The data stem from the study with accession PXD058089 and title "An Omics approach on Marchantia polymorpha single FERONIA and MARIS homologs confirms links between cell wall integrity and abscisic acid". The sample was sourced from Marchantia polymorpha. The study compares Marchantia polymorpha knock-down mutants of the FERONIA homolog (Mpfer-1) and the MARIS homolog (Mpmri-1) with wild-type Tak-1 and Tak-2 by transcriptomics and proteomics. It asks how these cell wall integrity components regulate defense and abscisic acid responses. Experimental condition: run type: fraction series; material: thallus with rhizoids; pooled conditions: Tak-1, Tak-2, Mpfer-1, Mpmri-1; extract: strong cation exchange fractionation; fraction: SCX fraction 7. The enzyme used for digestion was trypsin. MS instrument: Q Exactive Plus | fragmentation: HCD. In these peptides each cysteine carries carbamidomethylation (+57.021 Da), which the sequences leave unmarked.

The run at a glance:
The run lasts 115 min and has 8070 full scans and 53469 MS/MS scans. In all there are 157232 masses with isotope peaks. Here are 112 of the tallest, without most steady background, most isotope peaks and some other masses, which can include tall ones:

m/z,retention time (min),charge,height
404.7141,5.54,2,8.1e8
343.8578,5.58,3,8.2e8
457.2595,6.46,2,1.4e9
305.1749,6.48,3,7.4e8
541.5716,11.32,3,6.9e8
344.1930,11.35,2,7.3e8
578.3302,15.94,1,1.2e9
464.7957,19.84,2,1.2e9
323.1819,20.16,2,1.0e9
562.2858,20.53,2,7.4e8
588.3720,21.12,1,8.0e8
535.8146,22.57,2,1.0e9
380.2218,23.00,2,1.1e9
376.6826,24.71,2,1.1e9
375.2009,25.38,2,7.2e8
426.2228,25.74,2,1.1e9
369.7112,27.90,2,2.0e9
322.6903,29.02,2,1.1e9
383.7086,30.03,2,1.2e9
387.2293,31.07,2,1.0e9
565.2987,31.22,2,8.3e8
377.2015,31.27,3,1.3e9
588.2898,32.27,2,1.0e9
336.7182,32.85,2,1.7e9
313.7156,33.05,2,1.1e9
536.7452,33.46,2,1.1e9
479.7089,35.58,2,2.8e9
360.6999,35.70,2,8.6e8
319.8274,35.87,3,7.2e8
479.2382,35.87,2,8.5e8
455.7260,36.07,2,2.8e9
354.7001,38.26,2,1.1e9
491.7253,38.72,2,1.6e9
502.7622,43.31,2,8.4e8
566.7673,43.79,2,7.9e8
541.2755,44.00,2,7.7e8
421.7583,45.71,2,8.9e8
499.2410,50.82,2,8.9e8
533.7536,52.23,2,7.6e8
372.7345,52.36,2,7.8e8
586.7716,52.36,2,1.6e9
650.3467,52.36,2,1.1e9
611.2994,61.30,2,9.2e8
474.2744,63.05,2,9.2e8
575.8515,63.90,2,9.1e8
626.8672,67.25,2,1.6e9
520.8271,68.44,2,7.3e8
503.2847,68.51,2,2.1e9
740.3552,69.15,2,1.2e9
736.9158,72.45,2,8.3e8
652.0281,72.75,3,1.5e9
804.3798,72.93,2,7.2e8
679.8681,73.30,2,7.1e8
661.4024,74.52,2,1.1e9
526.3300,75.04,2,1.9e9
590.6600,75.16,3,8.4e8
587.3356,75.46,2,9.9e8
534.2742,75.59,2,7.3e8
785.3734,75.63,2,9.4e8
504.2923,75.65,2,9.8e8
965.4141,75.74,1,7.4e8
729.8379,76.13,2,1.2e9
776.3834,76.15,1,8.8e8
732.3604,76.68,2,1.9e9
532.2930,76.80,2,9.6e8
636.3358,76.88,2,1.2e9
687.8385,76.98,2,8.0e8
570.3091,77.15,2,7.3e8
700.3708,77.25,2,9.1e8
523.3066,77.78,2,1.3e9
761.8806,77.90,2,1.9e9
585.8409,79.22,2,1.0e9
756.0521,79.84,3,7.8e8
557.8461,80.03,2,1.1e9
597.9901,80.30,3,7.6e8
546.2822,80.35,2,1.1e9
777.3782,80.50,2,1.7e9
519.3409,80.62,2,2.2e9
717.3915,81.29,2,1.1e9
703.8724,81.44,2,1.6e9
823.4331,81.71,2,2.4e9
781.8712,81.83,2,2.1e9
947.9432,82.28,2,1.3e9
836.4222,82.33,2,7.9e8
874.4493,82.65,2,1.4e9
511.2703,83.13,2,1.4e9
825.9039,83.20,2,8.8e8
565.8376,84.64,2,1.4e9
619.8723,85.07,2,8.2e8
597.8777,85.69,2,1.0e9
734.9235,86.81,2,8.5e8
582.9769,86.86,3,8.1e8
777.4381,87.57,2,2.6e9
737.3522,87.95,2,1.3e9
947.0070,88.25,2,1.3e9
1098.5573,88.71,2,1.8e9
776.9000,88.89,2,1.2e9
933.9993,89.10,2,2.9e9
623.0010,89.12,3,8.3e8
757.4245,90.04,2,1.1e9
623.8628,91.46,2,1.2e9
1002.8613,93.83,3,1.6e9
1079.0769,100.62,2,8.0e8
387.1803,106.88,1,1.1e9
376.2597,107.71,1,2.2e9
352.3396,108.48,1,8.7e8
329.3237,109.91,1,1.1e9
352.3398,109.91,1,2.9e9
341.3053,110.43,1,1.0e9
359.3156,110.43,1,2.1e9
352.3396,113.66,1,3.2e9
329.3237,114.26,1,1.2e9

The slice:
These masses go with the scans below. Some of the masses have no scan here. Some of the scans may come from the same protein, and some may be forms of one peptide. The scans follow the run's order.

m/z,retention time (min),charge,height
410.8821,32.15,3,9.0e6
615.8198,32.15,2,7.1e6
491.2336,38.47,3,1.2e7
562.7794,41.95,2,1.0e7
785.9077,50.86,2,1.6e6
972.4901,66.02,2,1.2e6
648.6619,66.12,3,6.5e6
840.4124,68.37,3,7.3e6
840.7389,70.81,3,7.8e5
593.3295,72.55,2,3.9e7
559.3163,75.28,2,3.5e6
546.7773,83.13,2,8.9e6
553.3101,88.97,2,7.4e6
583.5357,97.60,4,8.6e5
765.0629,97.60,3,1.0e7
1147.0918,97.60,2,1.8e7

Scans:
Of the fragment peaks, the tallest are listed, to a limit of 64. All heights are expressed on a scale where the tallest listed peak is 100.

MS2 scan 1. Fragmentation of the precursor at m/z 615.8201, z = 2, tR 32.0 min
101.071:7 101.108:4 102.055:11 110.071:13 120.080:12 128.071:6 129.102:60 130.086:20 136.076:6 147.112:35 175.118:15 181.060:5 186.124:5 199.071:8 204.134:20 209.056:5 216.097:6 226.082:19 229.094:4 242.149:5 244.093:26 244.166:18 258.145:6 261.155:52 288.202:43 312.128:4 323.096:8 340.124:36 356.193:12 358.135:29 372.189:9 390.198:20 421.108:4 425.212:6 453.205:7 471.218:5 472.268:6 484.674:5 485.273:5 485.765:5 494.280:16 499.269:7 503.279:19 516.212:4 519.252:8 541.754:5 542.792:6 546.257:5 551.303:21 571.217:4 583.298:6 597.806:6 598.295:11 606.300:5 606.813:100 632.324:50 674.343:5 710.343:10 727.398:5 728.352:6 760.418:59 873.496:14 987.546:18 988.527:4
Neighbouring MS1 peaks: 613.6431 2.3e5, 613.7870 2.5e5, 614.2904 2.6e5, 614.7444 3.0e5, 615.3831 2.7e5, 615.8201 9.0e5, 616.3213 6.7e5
Sequence: ENNLKELEGGK [0.99]
Protein: ATP phosphoribosyltransferase (Mp_4g08610, A0AAF6B7T6)
Peaks accounted for:
101.071 7 none
101.108 4 imm(K)
102.055 11 a1
110.071 13 none
120.080 12 none
128.071 6 none
129.102 60 y1-H2O
130.086 20 y1-NH3
136.076 6 none
147.112 35 y1
175.118 15 none
181.060 5 none
186.124 5 y2-H2O
199.071 8 none
204.134 20 y2
209.056 5 none
216.097 6 a2
226.082 19 b2-H2O
229.094 4 int NN
242.149 5 none
244.093 26 b2
244.166 18 none
258.145 6 int KE
261.155 52 y3
288.202 43 none
312.128 4 none
323.096 8 none
340.124 36 b3-H2O
356.193 12 none
358.135 29 b3
372.189 9 y4-H2O
390.198 20 y4
421.108 4 none
425.212 6 none
453.205 7 b4-H2O
471.218 5 b4
472.268 6 none
484.674 5 none
485.273 5 y5-H2O
485.765 5 y9-NH3++
494.280 16 y9++
499.269 7 none
503.279 19 y5
516.212 4 none
519.252 8 none
541.754 5 none
542.792 6 none
546.257 5 none
551.303 21 y10++
571.217 4 none
583.298 6 none
597.806 6 none
598.295 11 none
606.300 5 none
606.813 100 p-H2O++
632.324 50 y6
674.343 5 none
710.343 10 b6-H2O
727.398 5 none
728.352 6 b6
760.418 59 y7
873.496 14 y8
987.546 18 y9
988.527 4 none

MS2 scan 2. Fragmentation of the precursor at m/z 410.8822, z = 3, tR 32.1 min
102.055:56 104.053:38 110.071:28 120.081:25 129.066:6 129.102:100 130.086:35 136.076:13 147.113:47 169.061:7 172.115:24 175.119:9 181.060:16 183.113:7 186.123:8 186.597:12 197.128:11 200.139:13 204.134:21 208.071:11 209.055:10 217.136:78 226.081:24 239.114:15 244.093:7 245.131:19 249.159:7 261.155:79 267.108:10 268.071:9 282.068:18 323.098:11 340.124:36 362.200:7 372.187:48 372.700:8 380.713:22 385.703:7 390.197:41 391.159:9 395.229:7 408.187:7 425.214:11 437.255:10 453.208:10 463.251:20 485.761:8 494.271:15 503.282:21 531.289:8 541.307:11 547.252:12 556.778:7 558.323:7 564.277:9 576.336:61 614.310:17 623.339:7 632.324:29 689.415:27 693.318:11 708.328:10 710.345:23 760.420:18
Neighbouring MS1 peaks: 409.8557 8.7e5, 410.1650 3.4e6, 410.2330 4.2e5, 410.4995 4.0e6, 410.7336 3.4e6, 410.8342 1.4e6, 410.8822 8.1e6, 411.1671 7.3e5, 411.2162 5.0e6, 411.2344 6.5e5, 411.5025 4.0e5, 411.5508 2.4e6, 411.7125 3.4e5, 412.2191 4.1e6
Same neutral mass as scan 1, in a different charge state and at about the same time. Recurring here: scan 1's y1, y2, y3, y4, y5, y6, y7 and y9++.
Sequence: ENNLKELEGGK [0.99]
Protein: ATP phosphoribosyltransferase (Mp_4g08610, A0AAF6B7T6)
Peaks accounted for:
102.055 56 a1
104.053 38 none
110.071 28 none
120.081 25 none
129.066 6 none
129.102 100 y1-H2O
130.086 35 y1-NH3
136.076 13 none
147.113 47 y1
169.061 7 none
172.115 24 none
175.119 9 none
181.060 16 none
183.113 7 none
186.123 8 y2-H2O
186.597 12 y4-H2O++
197.128 11 none
200.139 13 none
204.134 21 y2
208.071 11 none
209.055 10 none
217.136 78 none
226.081 24 b2-H2O
239.114 15 none
244.093 7 b2
245.131 19 none
249.159 7 none
261.155 79 y3
267.108 10 none
268.071 9 none
282.068 18 none
323.098 11 none
340.124 36 b3-H2O
362.200 7 none
372.187 48 y4-H2O
372.700 8 none
380.713 22 y7++
385.703 7 none
390.197 41 y4
391.159 9 none
395.229 7 none
408.187 7 none
425.214 11 none
437.255 10 y8++
453.208 10 b4-H2O
463.251 20 none
485.761 8 y9-NH3++
494.271 15 y9++
503.282 21 y5
531.289 8 none
541.307 11 none
547.252 12 none
556.778 7 none
558.323 7 none
564.277 9 none
576.336 61 none
614.310 17 y6-H2O
623.339 7 none
632.324 29 y6
689.415 27 none
693.318 11 none
708.328 10 none
710.345 23 b6-H2O
760.420 18 y7
Apparently also in the isolation window: MLLTNTK, 2+, precursor 410.73. Ions: b2 245.131, y3 362.200, y4 463.251, y5 576.336, y6 689.415

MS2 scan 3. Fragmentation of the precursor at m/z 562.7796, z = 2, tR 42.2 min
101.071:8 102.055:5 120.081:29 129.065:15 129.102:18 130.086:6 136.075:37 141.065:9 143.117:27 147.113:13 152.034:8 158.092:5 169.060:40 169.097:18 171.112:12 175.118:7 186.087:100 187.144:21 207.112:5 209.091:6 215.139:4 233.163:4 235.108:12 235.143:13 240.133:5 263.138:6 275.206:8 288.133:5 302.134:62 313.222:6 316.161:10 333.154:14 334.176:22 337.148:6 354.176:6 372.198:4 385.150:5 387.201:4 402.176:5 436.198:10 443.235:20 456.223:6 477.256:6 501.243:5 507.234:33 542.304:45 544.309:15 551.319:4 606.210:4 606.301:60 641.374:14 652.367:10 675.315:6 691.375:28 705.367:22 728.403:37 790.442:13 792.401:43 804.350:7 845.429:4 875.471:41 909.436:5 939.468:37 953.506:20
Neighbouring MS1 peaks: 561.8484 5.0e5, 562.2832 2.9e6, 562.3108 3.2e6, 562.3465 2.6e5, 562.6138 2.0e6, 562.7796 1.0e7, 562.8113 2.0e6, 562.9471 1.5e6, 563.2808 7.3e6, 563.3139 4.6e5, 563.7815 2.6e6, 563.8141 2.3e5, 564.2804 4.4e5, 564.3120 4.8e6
Sequence: GQFSVVANM[Oxidation]R [0.99]
Protein: ATP phosphoribosyltransferase (Mp_4g08610, A0AAF6B7T6)
Peaks accounted for:
101.071 8 imm(Q)
102.055 5 none
120.081 29 imm(F)
129.065 15 none
129.102 18 none
130.086 6 none
136.075 37 none
141.065 9 none
143.117 27 none
147.113 13 none
152.034 8 none
158.092 5 a2
169.060 40 b2-NH3
169.097 18 none
171.112 12 none
175.118 7 y1
186.087 100 b2
187.144 21 none
207.112 5 none
209.091 6 none
215.139 4 none
233.163 4 none
235.108 12 none
235.143 13 none
240.133 5 none
263.138 6 none
275.206 8 none
288.133 5 none
302.134 62 none
313.222 6 none
316.161 10 none
333.154 14 b3
334.176 22 int FSV
337.148 6 none
354.176 6 none
372.198 4 y3-CH4SO
385.150 5 none
387.201 4 none
402.176 5 b4-H2O
436.198 10 y3
443.235 20 y4-CH4SO
456.223 6 none
477.256 6 none
501.243 5 b5-H2O
507.234 33 y4
542.304 45 y5-CH4SO
544.309 15 none
551.319 4 none
606.210 4 none
606.301 60 y5
641.374 14 y6-CH4SO
652.367 10 none
675.315 6 none
691.375 28 none
705.367 22 y6
728.403 37 y7-CH4SO
790.442 13 none
792.401 43 y7
804.350 7 none
845.429 4 none
875.471 41 y8-CH4SO
909.436 5 none
939.468 37 y8
953.506 20 none

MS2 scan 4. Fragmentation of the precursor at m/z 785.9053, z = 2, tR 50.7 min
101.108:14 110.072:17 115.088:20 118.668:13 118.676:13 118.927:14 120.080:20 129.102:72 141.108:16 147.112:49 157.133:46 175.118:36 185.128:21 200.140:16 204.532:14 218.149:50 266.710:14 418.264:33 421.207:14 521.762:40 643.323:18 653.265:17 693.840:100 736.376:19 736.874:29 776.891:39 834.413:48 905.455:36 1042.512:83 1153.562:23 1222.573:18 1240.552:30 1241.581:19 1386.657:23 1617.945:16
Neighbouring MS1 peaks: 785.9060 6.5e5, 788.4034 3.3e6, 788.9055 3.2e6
Sequence: AITGSVHASDVDSLAK [0.99]
Protein: galactinol--sucrose galactosyltransferase (Mp_3g19770, A0AAF6B2P3)
Peaks accounted for:
101.108 14 imm(K)
110.072 17 imm(H)
115.088 20 none
118.668 13 none
118.676 13 none
118.927 14 none
120.080 20 none
129.102 72 y1-H2O
141.108 16 none
147.112 49 y1
157.133 46 a2
175.118 36 none
185.128 21 b2
200.140 16 y2-H2O
204.532 14 none
218.149 50 y2
266.710 14 none
418.264 33 y4
421.207 14 none
521.762 40 y10++
643.323 18 y13++
653.265 17 none
693.840 100 y14++
736.376 19 none
736.874 29 none
776.891 39 p-H2O++
834.413 48 y8
905.455 36 y9
1042.512 83 y10
1153.562 23 none
1222.573 18 b13-H2O
1240.552 30 none
1241.581 19 none
1386.657 23 none
1617.945 16 none

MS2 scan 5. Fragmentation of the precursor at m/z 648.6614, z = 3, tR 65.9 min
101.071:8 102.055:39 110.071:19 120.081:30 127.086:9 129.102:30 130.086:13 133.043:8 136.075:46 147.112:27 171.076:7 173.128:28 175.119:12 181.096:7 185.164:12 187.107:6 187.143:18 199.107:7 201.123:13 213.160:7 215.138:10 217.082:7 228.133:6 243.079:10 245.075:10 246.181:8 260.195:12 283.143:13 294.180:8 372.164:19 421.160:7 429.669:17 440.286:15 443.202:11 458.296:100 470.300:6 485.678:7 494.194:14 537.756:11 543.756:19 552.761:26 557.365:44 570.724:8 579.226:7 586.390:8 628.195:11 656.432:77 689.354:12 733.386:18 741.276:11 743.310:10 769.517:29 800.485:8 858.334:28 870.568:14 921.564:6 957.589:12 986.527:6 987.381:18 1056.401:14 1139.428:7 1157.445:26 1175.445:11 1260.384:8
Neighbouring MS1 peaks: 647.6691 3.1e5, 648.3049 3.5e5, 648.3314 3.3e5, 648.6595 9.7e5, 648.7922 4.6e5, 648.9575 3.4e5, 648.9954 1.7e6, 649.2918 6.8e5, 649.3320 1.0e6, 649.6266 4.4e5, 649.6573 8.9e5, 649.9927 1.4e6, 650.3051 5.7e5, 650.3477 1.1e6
Sequence: YAHAGENDESTIVVPTLK [0.99]
Protein: CDK5RAP3-like protein (AXG93_1520s1330, A0A176VGC1)
Peaks accounted for:
101.071 8 none
102.055 39 imm(E)
110.071 19 imm(H)
120.081 30 none
127.086 9 none
129.102 30 y1-H2O
130.086 13 y1-NH3
133.043 8 none
136.075 46 imm(Y)
147.112 27 y1
171.076 7 none
173.128 28 none
175.119 12 none
181.096 7 int PT-H2O
185.164 12 int IV-CO
187.107 6 none
187.143 18 int TI-CO
199.107 7 int PT
201.123 13 none
213.160 7 int IV
215.138 10 int TI
217.082 7 int ES
228.133 6 none
243.079 10 none
245.075 10 int DE
246.181 8 none
260.195 12 y2
283.143 13 none
294.180 8 none
372.164 19 b3
421.160 7 b8-NH3++
429.669 17 b8++
440.286 15 y4-H2O
443.202 11 b4
458.296 100 y4
470.300 6 y9-H2O++
485.678 7 b9-NH3++
494.194 14 b9++
537.756 11 none
543.756 19 none
552.761 26 none
557.365 44 y5
570.724 8 none
579.226 7 b11-H2O++
586.390 8 none
628.195 11 none
656.432 77 y6
689.354 12 none
733.386 18 none
741.276 11 none
743.310 10 b7
769.517 29 y7
800.485 8 none
858.334 28 b8
870.568 14 y8
921.564 6 none
957.589 12 y9
986.527 6 none
987.381 18 b9
1056.401 14 b10-H2O
1139.428 7 none
1157.445 26 b11-H2O
1175.445 11 b11
1260.384 8 none

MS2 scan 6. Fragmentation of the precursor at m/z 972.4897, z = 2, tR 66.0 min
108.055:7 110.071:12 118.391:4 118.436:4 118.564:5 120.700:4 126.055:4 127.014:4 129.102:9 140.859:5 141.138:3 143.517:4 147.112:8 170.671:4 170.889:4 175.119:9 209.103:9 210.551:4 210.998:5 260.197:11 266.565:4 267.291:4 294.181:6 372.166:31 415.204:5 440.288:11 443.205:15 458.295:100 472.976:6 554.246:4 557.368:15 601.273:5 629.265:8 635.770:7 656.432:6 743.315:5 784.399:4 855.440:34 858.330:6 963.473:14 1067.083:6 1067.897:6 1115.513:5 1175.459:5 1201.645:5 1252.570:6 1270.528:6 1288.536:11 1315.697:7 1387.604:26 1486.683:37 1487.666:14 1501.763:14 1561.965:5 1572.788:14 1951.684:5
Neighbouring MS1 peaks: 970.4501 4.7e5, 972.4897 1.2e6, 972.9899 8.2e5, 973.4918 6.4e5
The same neutral mass as scan 5, at another charge and at about the same time. The peaks in common include that scan's b7, b8, b11, y1, y2, y4, y5 and y6.
Sequence: YAHAGENDESTIVVPTLK [0.99]
Protein: CDK5RAP3-like protein (AXG93_1520s1330, A0A176VGC1)
Peaks accounted for:
108.055 7 none
110.071 12 imm(H)
118.391 4 none
118.436 4 none
118.564 5 none
120.700 4 none
126.055 4 none
127.014 4 none
129.102 9 y1-H2O
140.859 5 none
141.138 3 none
143.517 4 none
147.112 8 y1
170.671 4 none
170.889 4 none
175.119 9 none
209.103 9 int AH
210.551 4 none
210.998 5 none
260.197 11 y2
266.565 4 none
267.291 4 none
294.181 6 none
372.166 31 b3
415.204 5 a4
440.288 11 y4-H2O
443.205 15 b4
458.295 100 y4
472.976 6 none
554.246 4 none
557.368 15 y5
601.273 5 a6
629.265 8 b6
635.770 7 b12-H2O++
656.432 6 y6
743.315 5 b7
784.399 4 none
855.440 34 y16++
858.330 6 b8
963.473 14 p-H2O++
1067.083 6 none
1067.897 6 none
1115.513 5 none
1175.459 5 b11
1201.645 5 y11
1252.570 6 none
1270.528 6 b12-H2O
1288.536 11 b12
1315.697 7 y12
1387.604 26 b13
1486.683 37 b14
1487.666 14 none
1501.763 14 y14
1561.965 5 none
1572.788 14 y15
1951.684 5 none

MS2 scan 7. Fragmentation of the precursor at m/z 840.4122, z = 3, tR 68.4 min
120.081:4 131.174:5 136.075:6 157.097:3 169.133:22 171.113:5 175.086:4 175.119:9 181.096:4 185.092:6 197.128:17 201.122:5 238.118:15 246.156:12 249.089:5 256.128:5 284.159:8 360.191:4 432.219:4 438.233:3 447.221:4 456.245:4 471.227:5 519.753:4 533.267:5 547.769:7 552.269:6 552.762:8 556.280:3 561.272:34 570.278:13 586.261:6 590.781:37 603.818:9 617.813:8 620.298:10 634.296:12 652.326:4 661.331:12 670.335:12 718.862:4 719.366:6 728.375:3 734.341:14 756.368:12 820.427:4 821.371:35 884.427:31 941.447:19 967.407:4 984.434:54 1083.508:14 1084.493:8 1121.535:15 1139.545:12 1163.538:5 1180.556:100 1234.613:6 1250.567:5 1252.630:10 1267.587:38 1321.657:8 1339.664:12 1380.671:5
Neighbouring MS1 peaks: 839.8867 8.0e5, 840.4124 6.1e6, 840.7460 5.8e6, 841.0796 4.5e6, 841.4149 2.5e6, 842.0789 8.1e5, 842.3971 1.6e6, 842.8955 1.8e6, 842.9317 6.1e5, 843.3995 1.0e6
Sequence: M[Oxidation]TSLHGLQGPTISPVYSNSTGEAR [0.99]
Protein: ATP phosphoribosyltransferase (Mp_4g08610, A0AAF6B7T6)
Peaks accounted for:
120.081 4 none
131.174 5 none
136.075 6 imm(Y)
157.097 3 none
169.133 22 int PV-CO
171.113 5 int GL
175.086 4 none
175.119 9 y1
181.096 4 none
185.092 6 b2-CH4SO
197.128 17 int PV
201.122 5 int SL
238.118 15 int GPT-H2O
246.156 12 y2
249.089 5 b2
256.128 5 int GPT
284.159 8 int SPV
360.191 4 int PVY
432.219 4 y4
438.233 3 none
447.221 4 int SPVY
456.245 4 none
471.227 5 b9++
519.753 4 b10++
533.267 5 y5
547.769 7 none
552.269 6 none
552.762 8 none
556.280 3 none
561.272 34 b11-H2O++
570.278 13 b11++
586.261 6 b5
590.781 37 y11++
603.818 9 none
617.813 8 b12-H2O++
620.298 10 y6
634.296 12 y12++
652.326 4 none
661.331 12 b13-H2O++
670.335 12 b13++
718.862 4 b14++
719.366 6 b14++ isotope
728.375 3 a7
734.341 14 y7
756.368 12 b7
820.427 4 b8-CH4SO
821.371 35 y8
884.427 31 b8
941.447 19 b9
967.407 4 y9-NH3
984.434 54 y9
1083.508 14 y10
1084.493 8 none
1121.535 15 b11-H2O
1139.545 12 b11
1163.538 5 y11-NH3
1180.556 100 y11
1234.613 6 b12-H2O
1250.567 5 y12-NH3
1252.630 10 b12
1267.587 38 y12
1321.657 8 b13-H2O
1339.664 12 b13
1380.671 5 y13

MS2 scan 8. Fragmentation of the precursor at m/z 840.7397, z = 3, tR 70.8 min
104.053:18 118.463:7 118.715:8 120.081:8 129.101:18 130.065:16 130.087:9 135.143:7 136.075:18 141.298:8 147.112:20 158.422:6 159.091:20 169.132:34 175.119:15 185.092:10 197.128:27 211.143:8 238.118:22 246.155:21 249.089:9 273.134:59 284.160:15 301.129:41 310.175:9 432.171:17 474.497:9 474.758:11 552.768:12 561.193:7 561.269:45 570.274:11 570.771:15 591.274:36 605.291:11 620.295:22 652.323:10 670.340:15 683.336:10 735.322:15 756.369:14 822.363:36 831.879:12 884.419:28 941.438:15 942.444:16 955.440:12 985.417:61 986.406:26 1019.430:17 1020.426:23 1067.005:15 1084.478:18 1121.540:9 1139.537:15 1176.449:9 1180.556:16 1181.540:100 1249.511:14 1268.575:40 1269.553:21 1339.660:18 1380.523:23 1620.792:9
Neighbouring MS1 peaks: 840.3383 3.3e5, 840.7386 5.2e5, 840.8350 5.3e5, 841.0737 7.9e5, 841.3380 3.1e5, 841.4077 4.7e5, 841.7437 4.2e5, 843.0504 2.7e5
Against scan 7, the neutral mass is about 0.98 Da heavier. Recurring here: scan 7's b9, b11, b11++, b13, b13++, y1, y2 and y6. Moved by the same mass: scan 7's y7 to 735.322, y8 to 822.363, y9 to 985.417, y10 to 1084.478, y11 to 1181.540.
Sequence: M[Oxidation]TSLHGLQGPTISPVYSN[Deamidated]STGEAR [0.98]
Protein: ATP phosphoribosyltransferase (Mp_4g08610, A0AAF6B7T6)
Peaks accounted for:
104.053 18 imm(M)
118.463 7 none
118.715 8 none
120.081 8 none
129.101 18 none
130.065 16 none
130.087 9 none
135.143 7 none
136.075 18 imm(Y)
141.298 8 none
147.112 20 none
158.422 6 none
159.091 20 none
169.132 34 int PV-CO
175.119 15 y1
185.092 10 b2-CH4SO
197.128 27 int PV
211.143 8 none
238.118 22 none
246.155 21 y2
249.089 9 b2
273.134 59 none
284.160 15 int SPV
301.129 41 none
310.175 9 none
432.171 17 none
474.497 9 none
474.758 11 none
552.768 12 none
561.193 7 none
561.269 45 b11-H2O++
570.274 11 b11++
570.771 15 b11++ isotope
591.274 36 y11++
605.291 11 none
620.295 22 y6
652.323 10 none
670.340 15 b13++
683.336 10 none
735.322 15 y7
756.369 14 b7
822.363 36 y8
831.879 12 none
884.419 28 b8
941.438 15 b9
942.444 16 b18-NH3++
955.440 12 none
985.417 61 y9
986.406 26 none
1019.430 17 none
1020.426 23 none
1067.005 15 none
1084.478 18 y10
1121.540 9 b11-H2O
1139.537 15 b11
1176.449 9 none
1180.556 16 none
1181.540 100 y11
1249.511 14 none
1268.575 40 y12
1269.553 21 none
1339.660 18 b13
1380.523 23 none
1620.792 9 none

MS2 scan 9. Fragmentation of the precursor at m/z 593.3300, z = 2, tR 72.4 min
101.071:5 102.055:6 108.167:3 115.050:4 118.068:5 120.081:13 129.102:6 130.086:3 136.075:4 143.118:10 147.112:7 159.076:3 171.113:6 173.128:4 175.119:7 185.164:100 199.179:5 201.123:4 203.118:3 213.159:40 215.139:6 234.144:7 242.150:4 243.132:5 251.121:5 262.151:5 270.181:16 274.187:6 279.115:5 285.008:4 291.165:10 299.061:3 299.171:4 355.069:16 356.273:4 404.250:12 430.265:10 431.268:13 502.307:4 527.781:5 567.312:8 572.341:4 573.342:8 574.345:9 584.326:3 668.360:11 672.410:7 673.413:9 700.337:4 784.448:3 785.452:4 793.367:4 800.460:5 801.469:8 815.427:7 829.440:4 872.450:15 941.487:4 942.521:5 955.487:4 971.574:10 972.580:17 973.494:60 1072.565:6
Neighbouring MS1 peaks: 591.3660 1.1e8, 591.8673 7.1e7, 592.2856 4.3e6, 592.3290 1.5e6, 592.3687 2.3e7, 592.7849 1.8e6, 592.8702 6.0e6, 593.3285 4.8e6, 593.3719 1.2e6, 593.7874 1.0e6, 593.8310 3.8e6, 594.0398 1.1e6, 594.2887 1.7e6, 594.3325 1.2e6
Sequence: IVTGFTYLGSK [0.99]
Protein: ATP phosphoribosyltransferase (Mp_4g08610, A0AAF6B7T6)
Peaks accounted for:
101.071 5 none
102.055 6 none
108.167 3 none
115.050 4 none
118.068 5 none
120.081 13 imm(F)
129.102 6 y1-H2O
130.086 3 y1-NH3
136.075 4 imm(Y)
143.118 10 int LG-CO
147.112 7 y1
159.076 3 int TG
171.113 6 int LG
173.128 4 int VT-CO
175.119 7 none
185.164 100 a2
199.179 5 none
201.123 4 int VT
203.118 3 none
213.159 40 b2
215.139 6 none
234.144 7 y2
242.150 4 none
243.132 5 none
251.121 5 none
262.151 5 none
270.181 16 none
274.187 6 none
279.115 5 none
285.008 4 none
291.165 10 y3
299.061 3 none
299.171 4 none
355.069 16 none
356.273 4 none
404.250 12 y4
430.265 10 none
431.268 13 none
502.307 4 none
527.781 5 y10-H2O++
567.312 8 y5
572.341 4 none
573.342 8 none
574.345 9 none
584.326 3 p-H2O++
668.360 11 y6
672.410 7 none
673.413 9 none
700.337 4 none
784.448 3 none
785.452 4 none
793.367 4 none
800.460 5 none
801.469 8 none
815.427 7 y7
829.440 4 none
872.450 15 y8
941.487 4 none
942.521 5 none
955.487 4 y9-H2O
971.574 10 none
972.580 17 none
973.494 60 y9
1072.565 6 y10

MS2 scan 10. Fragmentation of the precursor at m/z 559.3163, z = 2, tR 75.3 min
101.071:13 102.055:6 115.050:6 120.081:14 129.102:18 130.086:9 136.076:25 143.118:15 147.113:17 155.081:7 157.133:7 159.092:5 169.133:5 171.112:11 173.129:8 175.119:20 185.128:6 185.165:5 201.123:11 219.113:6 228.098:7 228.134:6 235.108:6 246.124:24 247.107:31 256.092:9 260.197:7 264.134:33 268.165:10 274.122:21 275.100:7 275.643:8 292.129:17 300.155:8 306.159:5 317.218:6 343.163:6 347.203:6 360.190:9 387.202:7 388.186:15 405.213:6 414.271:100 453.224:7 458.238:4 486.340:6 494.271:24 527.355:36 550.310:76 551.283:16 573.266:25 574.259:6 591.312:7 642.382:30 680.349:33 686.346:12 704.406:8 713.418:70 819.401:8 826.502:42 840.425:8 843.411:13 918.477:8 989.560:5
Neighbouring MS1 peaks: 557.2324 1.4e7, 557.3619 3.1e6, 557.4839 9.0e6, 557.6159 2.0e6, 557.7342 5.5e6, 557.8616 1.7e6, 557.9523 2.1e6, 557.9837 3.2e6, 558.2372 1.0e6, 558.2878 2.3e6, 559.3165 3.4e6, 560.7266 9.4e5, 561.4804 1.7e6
Sequence: QYIADIPGLK [0.99]
Protein: ATP phosphoribosyltransferase (Mp_4g08610, A0AAF6B7T6)
Peaks accounted for:
101.071 13 a1
102.055 6 none
115.050 6 none
120.081 14 none
129.102 18 y1-H2O
130.086 9 y1-NH3
136.076 25 imm(Y)
143.118 15 int GL-CO
147.113 17 y1
155.081 7 int PG
157.133 7 int IA-CO
159.092 5 none
169.133 5 none
171.112 11 int GL
173.129 8 none
175.119 20 none
185.128 6 int IA
185.165 5 none
201.123 11 none
219.113 6 none
228.098 7 none
228.134 6 none
235.108 6 none
246.124 24 none
247.107 31 none
256.092 9 none
260.197 7 y2
264.134 33 a2
268.165 10 int IPG
274.122 21 none
275.100 7 b2-NH3
275.643 8 none
292.129 17 b2
300.155 8 int IAD
306.159 5 none
317.218 6 y3
343.163 6 none
347.203 6 none
360.190 9 none
387.202 7 b3-H2O
388.186 15 b3-NH3
405.213 6 b3
414.271 100 y4
453.224 7 none
458.238 4 b4-H2O
486.340 6 none
494.271 24 none
527.355 36 y5
550.310 76 p-H2O++
551.283 16 none
573.266 25 b5-H2O
574.259 6 none
591.312 7 none
642.382 30 y6
680.349 33 none
686.346 12 b6-H2O
704.406 8 none
713.418 70 y7
819.401 8 none
826.502 42 y8
840.425 8 b8-H2O
843.411 13 none
918.477 8 none
989.560 5 y9

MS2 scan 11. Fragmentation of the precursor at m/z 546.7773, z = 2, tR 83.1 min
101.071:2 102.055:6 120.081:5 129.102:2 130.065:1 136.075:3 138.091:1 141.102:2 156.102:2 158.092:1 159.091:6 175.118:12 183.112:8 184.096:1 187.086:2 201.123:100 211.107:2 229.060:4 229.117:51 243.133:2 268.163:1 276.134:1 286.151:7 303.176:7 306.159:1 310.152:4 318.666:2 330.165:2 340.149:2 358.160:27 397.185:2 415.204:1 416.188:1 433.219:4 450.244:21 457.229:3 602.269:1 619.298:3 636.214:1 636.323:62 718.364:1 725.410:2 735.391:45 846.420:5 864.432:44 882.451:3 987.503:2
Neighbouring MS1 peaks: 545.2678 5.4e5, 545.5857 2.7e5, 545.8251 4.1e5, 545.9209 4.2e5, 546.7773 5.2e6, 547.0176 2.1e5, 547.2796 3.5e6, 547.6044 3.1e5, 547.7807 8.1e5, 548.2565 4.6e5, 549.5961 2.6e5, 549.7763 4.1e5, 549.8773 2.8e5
Sequence: DLEVWFQR [0.99]
Protein: ATP phosphoribosyltransferase (Mp_4g08610, A0AAF6B7T6)
Peaks accounted for:
101.071 2 imm(Q)
102.055 6 imm(E)
120.081 5 imm(F)
129.102 2 none
130.065 1 none
136.075 3 none
138.091 1 none
141.102 2 none
156.102 2 none
158.092 1 y1-NH3
159.091 6 imm(W)
175.118 12 y1
183.112 8 none
184.096 1 none
187.086 2 none
201.123 100 a2
211.107 2 b2-H2O
229.060 4 none
229.117 51 b2
243.133 2 int LE
268.163 1 none
276.134 1 int FQ
286.151 7 y2-NH3
303.176 7 y2
306.159 1 none
310.152 4 y4-NH3++
318.666 2 y4++
330.165 2 a3
340.149 2 b3-H2O
358.160 27 b3
397.185 2 none
415.204 1 none
416.188 1 none
433.219 4 y3-NH3
450.244 21 y3
457.229 3 b4
602.269 1 none
619.298 3 y4-NH3
636.214 1 none
636.323 62 y4
718.364 1 y5-NH3
725.410 2 none
735.391 45 y5
846.420 5 y6-H2O
864.432 44 y6
882.451 3 none
987.503 2 none

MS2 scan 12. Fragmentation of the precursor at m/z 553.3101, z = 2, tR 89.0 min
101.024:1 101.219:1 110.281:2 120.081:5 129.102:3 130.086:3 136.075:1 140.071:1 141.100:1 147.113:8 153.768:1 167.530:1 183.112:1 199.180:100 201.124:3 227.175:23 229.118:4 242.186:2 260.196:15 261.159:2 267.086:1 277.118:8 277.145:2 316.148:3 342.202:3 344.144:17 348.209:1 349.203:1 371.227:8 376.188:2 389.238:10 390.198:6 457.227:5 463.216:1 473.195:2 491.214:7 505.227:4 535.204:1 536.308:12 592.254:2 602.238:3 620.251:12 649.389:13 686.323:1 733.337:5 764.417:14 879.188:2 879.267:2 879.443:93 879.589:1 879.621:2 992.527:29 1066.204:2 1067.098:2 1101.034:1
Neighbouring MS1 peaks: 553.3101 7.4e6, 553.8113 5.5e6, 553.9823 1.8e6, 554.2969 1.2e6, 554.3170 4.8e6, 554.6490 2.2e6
Sequence: LLDDLFELK [0.99]
Protein: CDK5RAP3-like protein (AXG93_1520s1330, A0A176VGC1)
Peaks accounted for:
101.024 1 none
101.219 1 none
110.281 2 none
120.081 5 imm(F)
129.102 3 y1-H2O
130.086 3 y1-NH3
136.075 1 none
140.071 1 none
141.100 1 none
147.113 8 y1
153.768 1 none
167.530 1 none
183.112 1 none
199.180 100 a2
201.124 3 int LD-CO
227.175 23 b2
229.118 4 int LD
242.186 2 y2-H2O
260.196 15 y2
261.159 2 int LF
267.086 1 none
277.118 8 int FE
277.145 2 none
316.148 3 none
342.202 3 b3
344.144 17 int LDD
348.209 1 none
349.203 1 none
371.227 8 y3-H2O
376.188 2 int DLF
389.238 10 y3
390.198 6 int LFE
457.227 5 b4
463.216 1 none
473.195 2 none
491.214 7 int DDLF
505.227 4 int DLFE
535.204 1 none
536.308 12 y4
592.254 2 none
602.238 3 none
620.251 12 none
649.389 13 y5
686.323 1 none
733.337 5 none
764.417 14 y6
879.188 2 none
879.267 2 none
879.443 93 y7
879.589 1 none
879.621 2 none
992.527 29 y8
1066.204 2 none
1067.098 2 none
1101.034 1 none

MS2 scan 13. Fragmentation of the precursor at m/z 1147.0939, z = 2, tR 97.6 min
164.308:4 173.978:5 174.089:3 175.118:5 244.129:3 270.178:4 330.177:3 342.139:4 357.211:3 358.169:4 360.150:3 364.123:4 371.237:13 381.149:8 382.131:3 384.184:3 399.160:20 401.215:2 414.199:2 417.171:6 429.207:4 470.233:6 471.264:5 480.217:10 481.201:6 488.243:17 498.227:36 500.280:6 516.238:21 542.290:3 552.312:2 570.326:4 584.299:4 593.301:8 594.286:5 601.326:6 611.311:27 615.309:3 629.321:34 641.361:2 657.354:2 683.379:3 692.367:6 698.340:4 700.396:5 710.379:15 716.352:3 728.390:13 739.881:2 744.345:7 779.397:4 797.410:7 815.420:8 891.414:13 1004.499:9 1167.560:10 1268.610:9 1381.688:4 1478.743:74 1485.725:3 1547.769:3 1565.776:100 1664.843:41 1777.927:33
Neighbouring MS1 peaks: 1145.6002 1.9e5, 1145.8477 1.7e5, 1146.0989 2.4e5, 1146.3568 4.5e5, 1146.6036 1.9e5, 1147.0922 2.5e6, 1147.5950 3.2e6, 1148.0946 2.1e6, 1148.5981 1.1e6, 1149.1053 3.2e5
Sequence: SAGGSGVLVSPLTYIFDEEPVR [0.99]
Protein: ATP phosphoribosyltransferase (Mp_4g08610, A0AAF6B7T6)
Peaks accounted for:
164.308 4 none
173.978 5 none
174.089 3 none
175.118 5 y1
244.129 3 int SGV
270.178 4 int GVL
330.177 3 none
342.139 4 b5-H2O
357.211 3 int SGVL
358.169 4 none
360.150 3 b5
364.123 4 none
371.237 13 y3
381.149 8 none
382.131 3 none
384.184 3 none
399.160 20 b6-H2O
401.215 2 none
414.199 2 none
417.171 6 b6
429.207 4 none
470.233 6 none
471.264 5 none
480.217 10 none
481.201 6 none
488.243 17 a7
498.227 36 b7-H2O
500.280 6 y4
516.238 21 b7
542.290 3 none
552.312 2 none
570.326 4 none
584.299 4 none
593.301 8 none
594.286 5 none
601.326 6 a8
611.311 27 b8-H2O
615.309 3 none
629.321 34 b8
641.361 2 none
657.354 2 none
683.379 3 none
692.367 6 none
698.340 4 none
700.396 5 a9
710.379 15 b9-H2O
716.352 3 none
728.390 13 b9
739.881 2 y12++
744.345 7 y6
779.397 4 none
797.410 7 b10-H2O
815.420 8 b10
891.414 13 y7
1004.499 9 y8
1167.560 10 y9
1268.610 9 y10
1381.688 4 y11
1478.743 74 y12
1485.725 3 none
1547.769 3 y13-H2O
1565.776 100 y13
1664.843 41 b17
1777.927 33 y15

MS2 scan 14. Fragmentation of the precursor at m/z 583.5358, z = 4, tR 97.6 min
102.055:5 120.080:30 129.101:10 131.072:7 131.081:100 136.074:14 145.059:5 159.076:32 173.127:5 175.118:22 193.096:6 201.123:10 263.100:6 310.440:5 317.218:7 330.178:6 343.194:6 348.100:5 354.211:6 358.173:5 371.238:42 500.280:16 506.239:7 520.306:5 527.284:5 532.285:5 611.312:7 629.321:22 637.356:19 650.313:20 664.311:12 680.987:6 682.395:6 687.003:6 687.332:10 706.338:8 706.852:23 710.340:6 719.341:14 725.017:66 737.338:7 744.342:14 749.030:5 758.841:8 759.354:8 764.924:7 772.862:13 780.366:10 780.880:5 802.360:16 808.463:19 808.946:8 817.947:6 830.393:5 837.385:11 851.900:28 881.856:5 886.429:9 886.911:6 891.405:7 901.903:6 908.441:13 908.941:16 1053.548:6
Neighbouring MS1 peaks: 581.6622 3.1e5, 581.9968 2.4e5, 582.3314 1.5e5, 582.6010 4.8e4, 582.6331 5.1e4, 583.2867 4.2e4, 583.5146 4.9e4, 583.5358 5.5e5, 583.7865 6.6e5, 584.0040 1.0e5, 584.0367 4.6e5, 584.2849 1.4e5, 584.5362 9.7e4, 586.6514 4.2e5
Sequence: unidentified

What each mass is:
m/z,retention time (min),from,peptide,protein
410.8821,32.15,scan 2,ENNLKELEGGK,ATP phosphoribosyltransferase (A0AAF6B7T6)
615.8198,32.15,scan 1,ENNLKELEGGK,ATP phosphoribosyltransferase (A0AAF6B7T6)
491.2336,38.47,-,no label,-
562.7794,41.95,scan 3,GQFSVVANM[Oxidation]R,ATP phosphoribosyltransferase (A0AAF6B7T6)
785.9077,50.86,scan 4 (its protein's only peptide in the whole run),AITGSVHASDVDSLAK,galactinol--sucrose galactosyltransferase (A0AAF6B2P3) (rests on one peptide)
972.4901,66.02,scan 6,YAHAGENDESTIVVPTLK,CDK5RAP3-like protein (A0A176VGC1)
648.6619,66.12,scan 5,YAHAGENDESTIVVPTLK,CDK5RAP3-like protein (A0A176VGC1)
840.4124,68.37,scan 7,M[Oxidation]TSLHGLQGPTISPVYSNSTGEAR,ATP phosphoribosyltransferase (A0AAF6B7T6)
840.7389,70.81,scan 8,M[Oxidation]TSLHGLQGPTISPVYSN[Deamidated]STGEAR,ATP phosphoribosyltransferase (A0AAF6B7T6)
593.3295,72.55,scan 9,IVTGFTYLGSK,ATP phosphoribosyltransferase (A0AAF6B7T6)
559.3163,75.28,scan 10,QYIADIPGLK,ATP phosphoribosyltransferase (A0AAF6B7T6)
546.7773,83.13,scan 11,DLEVWFQR,ATP phosphoribosyltransferase (A0AAF6B7T6)
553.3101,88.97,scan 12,LLDDLFELK,CDK5RAP3-like protein (A0A176VGC1)
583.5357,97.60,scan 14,no label,-
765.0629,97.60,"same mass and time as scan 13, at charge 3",SAGGSGVLVSPLTYIFDEEPVR,ATP phosphoribosyltransferase (A0AAF6B7T6)
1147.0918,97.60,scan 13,SAGGSGVLVSPLTYIFDEEPVR,ATP phosphoribosyltransferase (A0AAF6B7T6)

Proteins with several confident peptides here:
- Scans 1, 2, 3, 7, 8, 9, 10, 11 and 13: 7 peptides of ATP phosphoribosyltransferase (Mp_4g08610, A0AAF6B7T6). These scans cover residues 112-129, 209-219, 262-272, 312-321, 335-358 and 382-403 of its 413 residues.
- Scans 5, 6 and 12: 2 peptides of CDK5RAP3-like protein (AXG93_1520s1330, A0A176VGC1). These scans cover residues 220-237 and 407-415 of its 567 residues.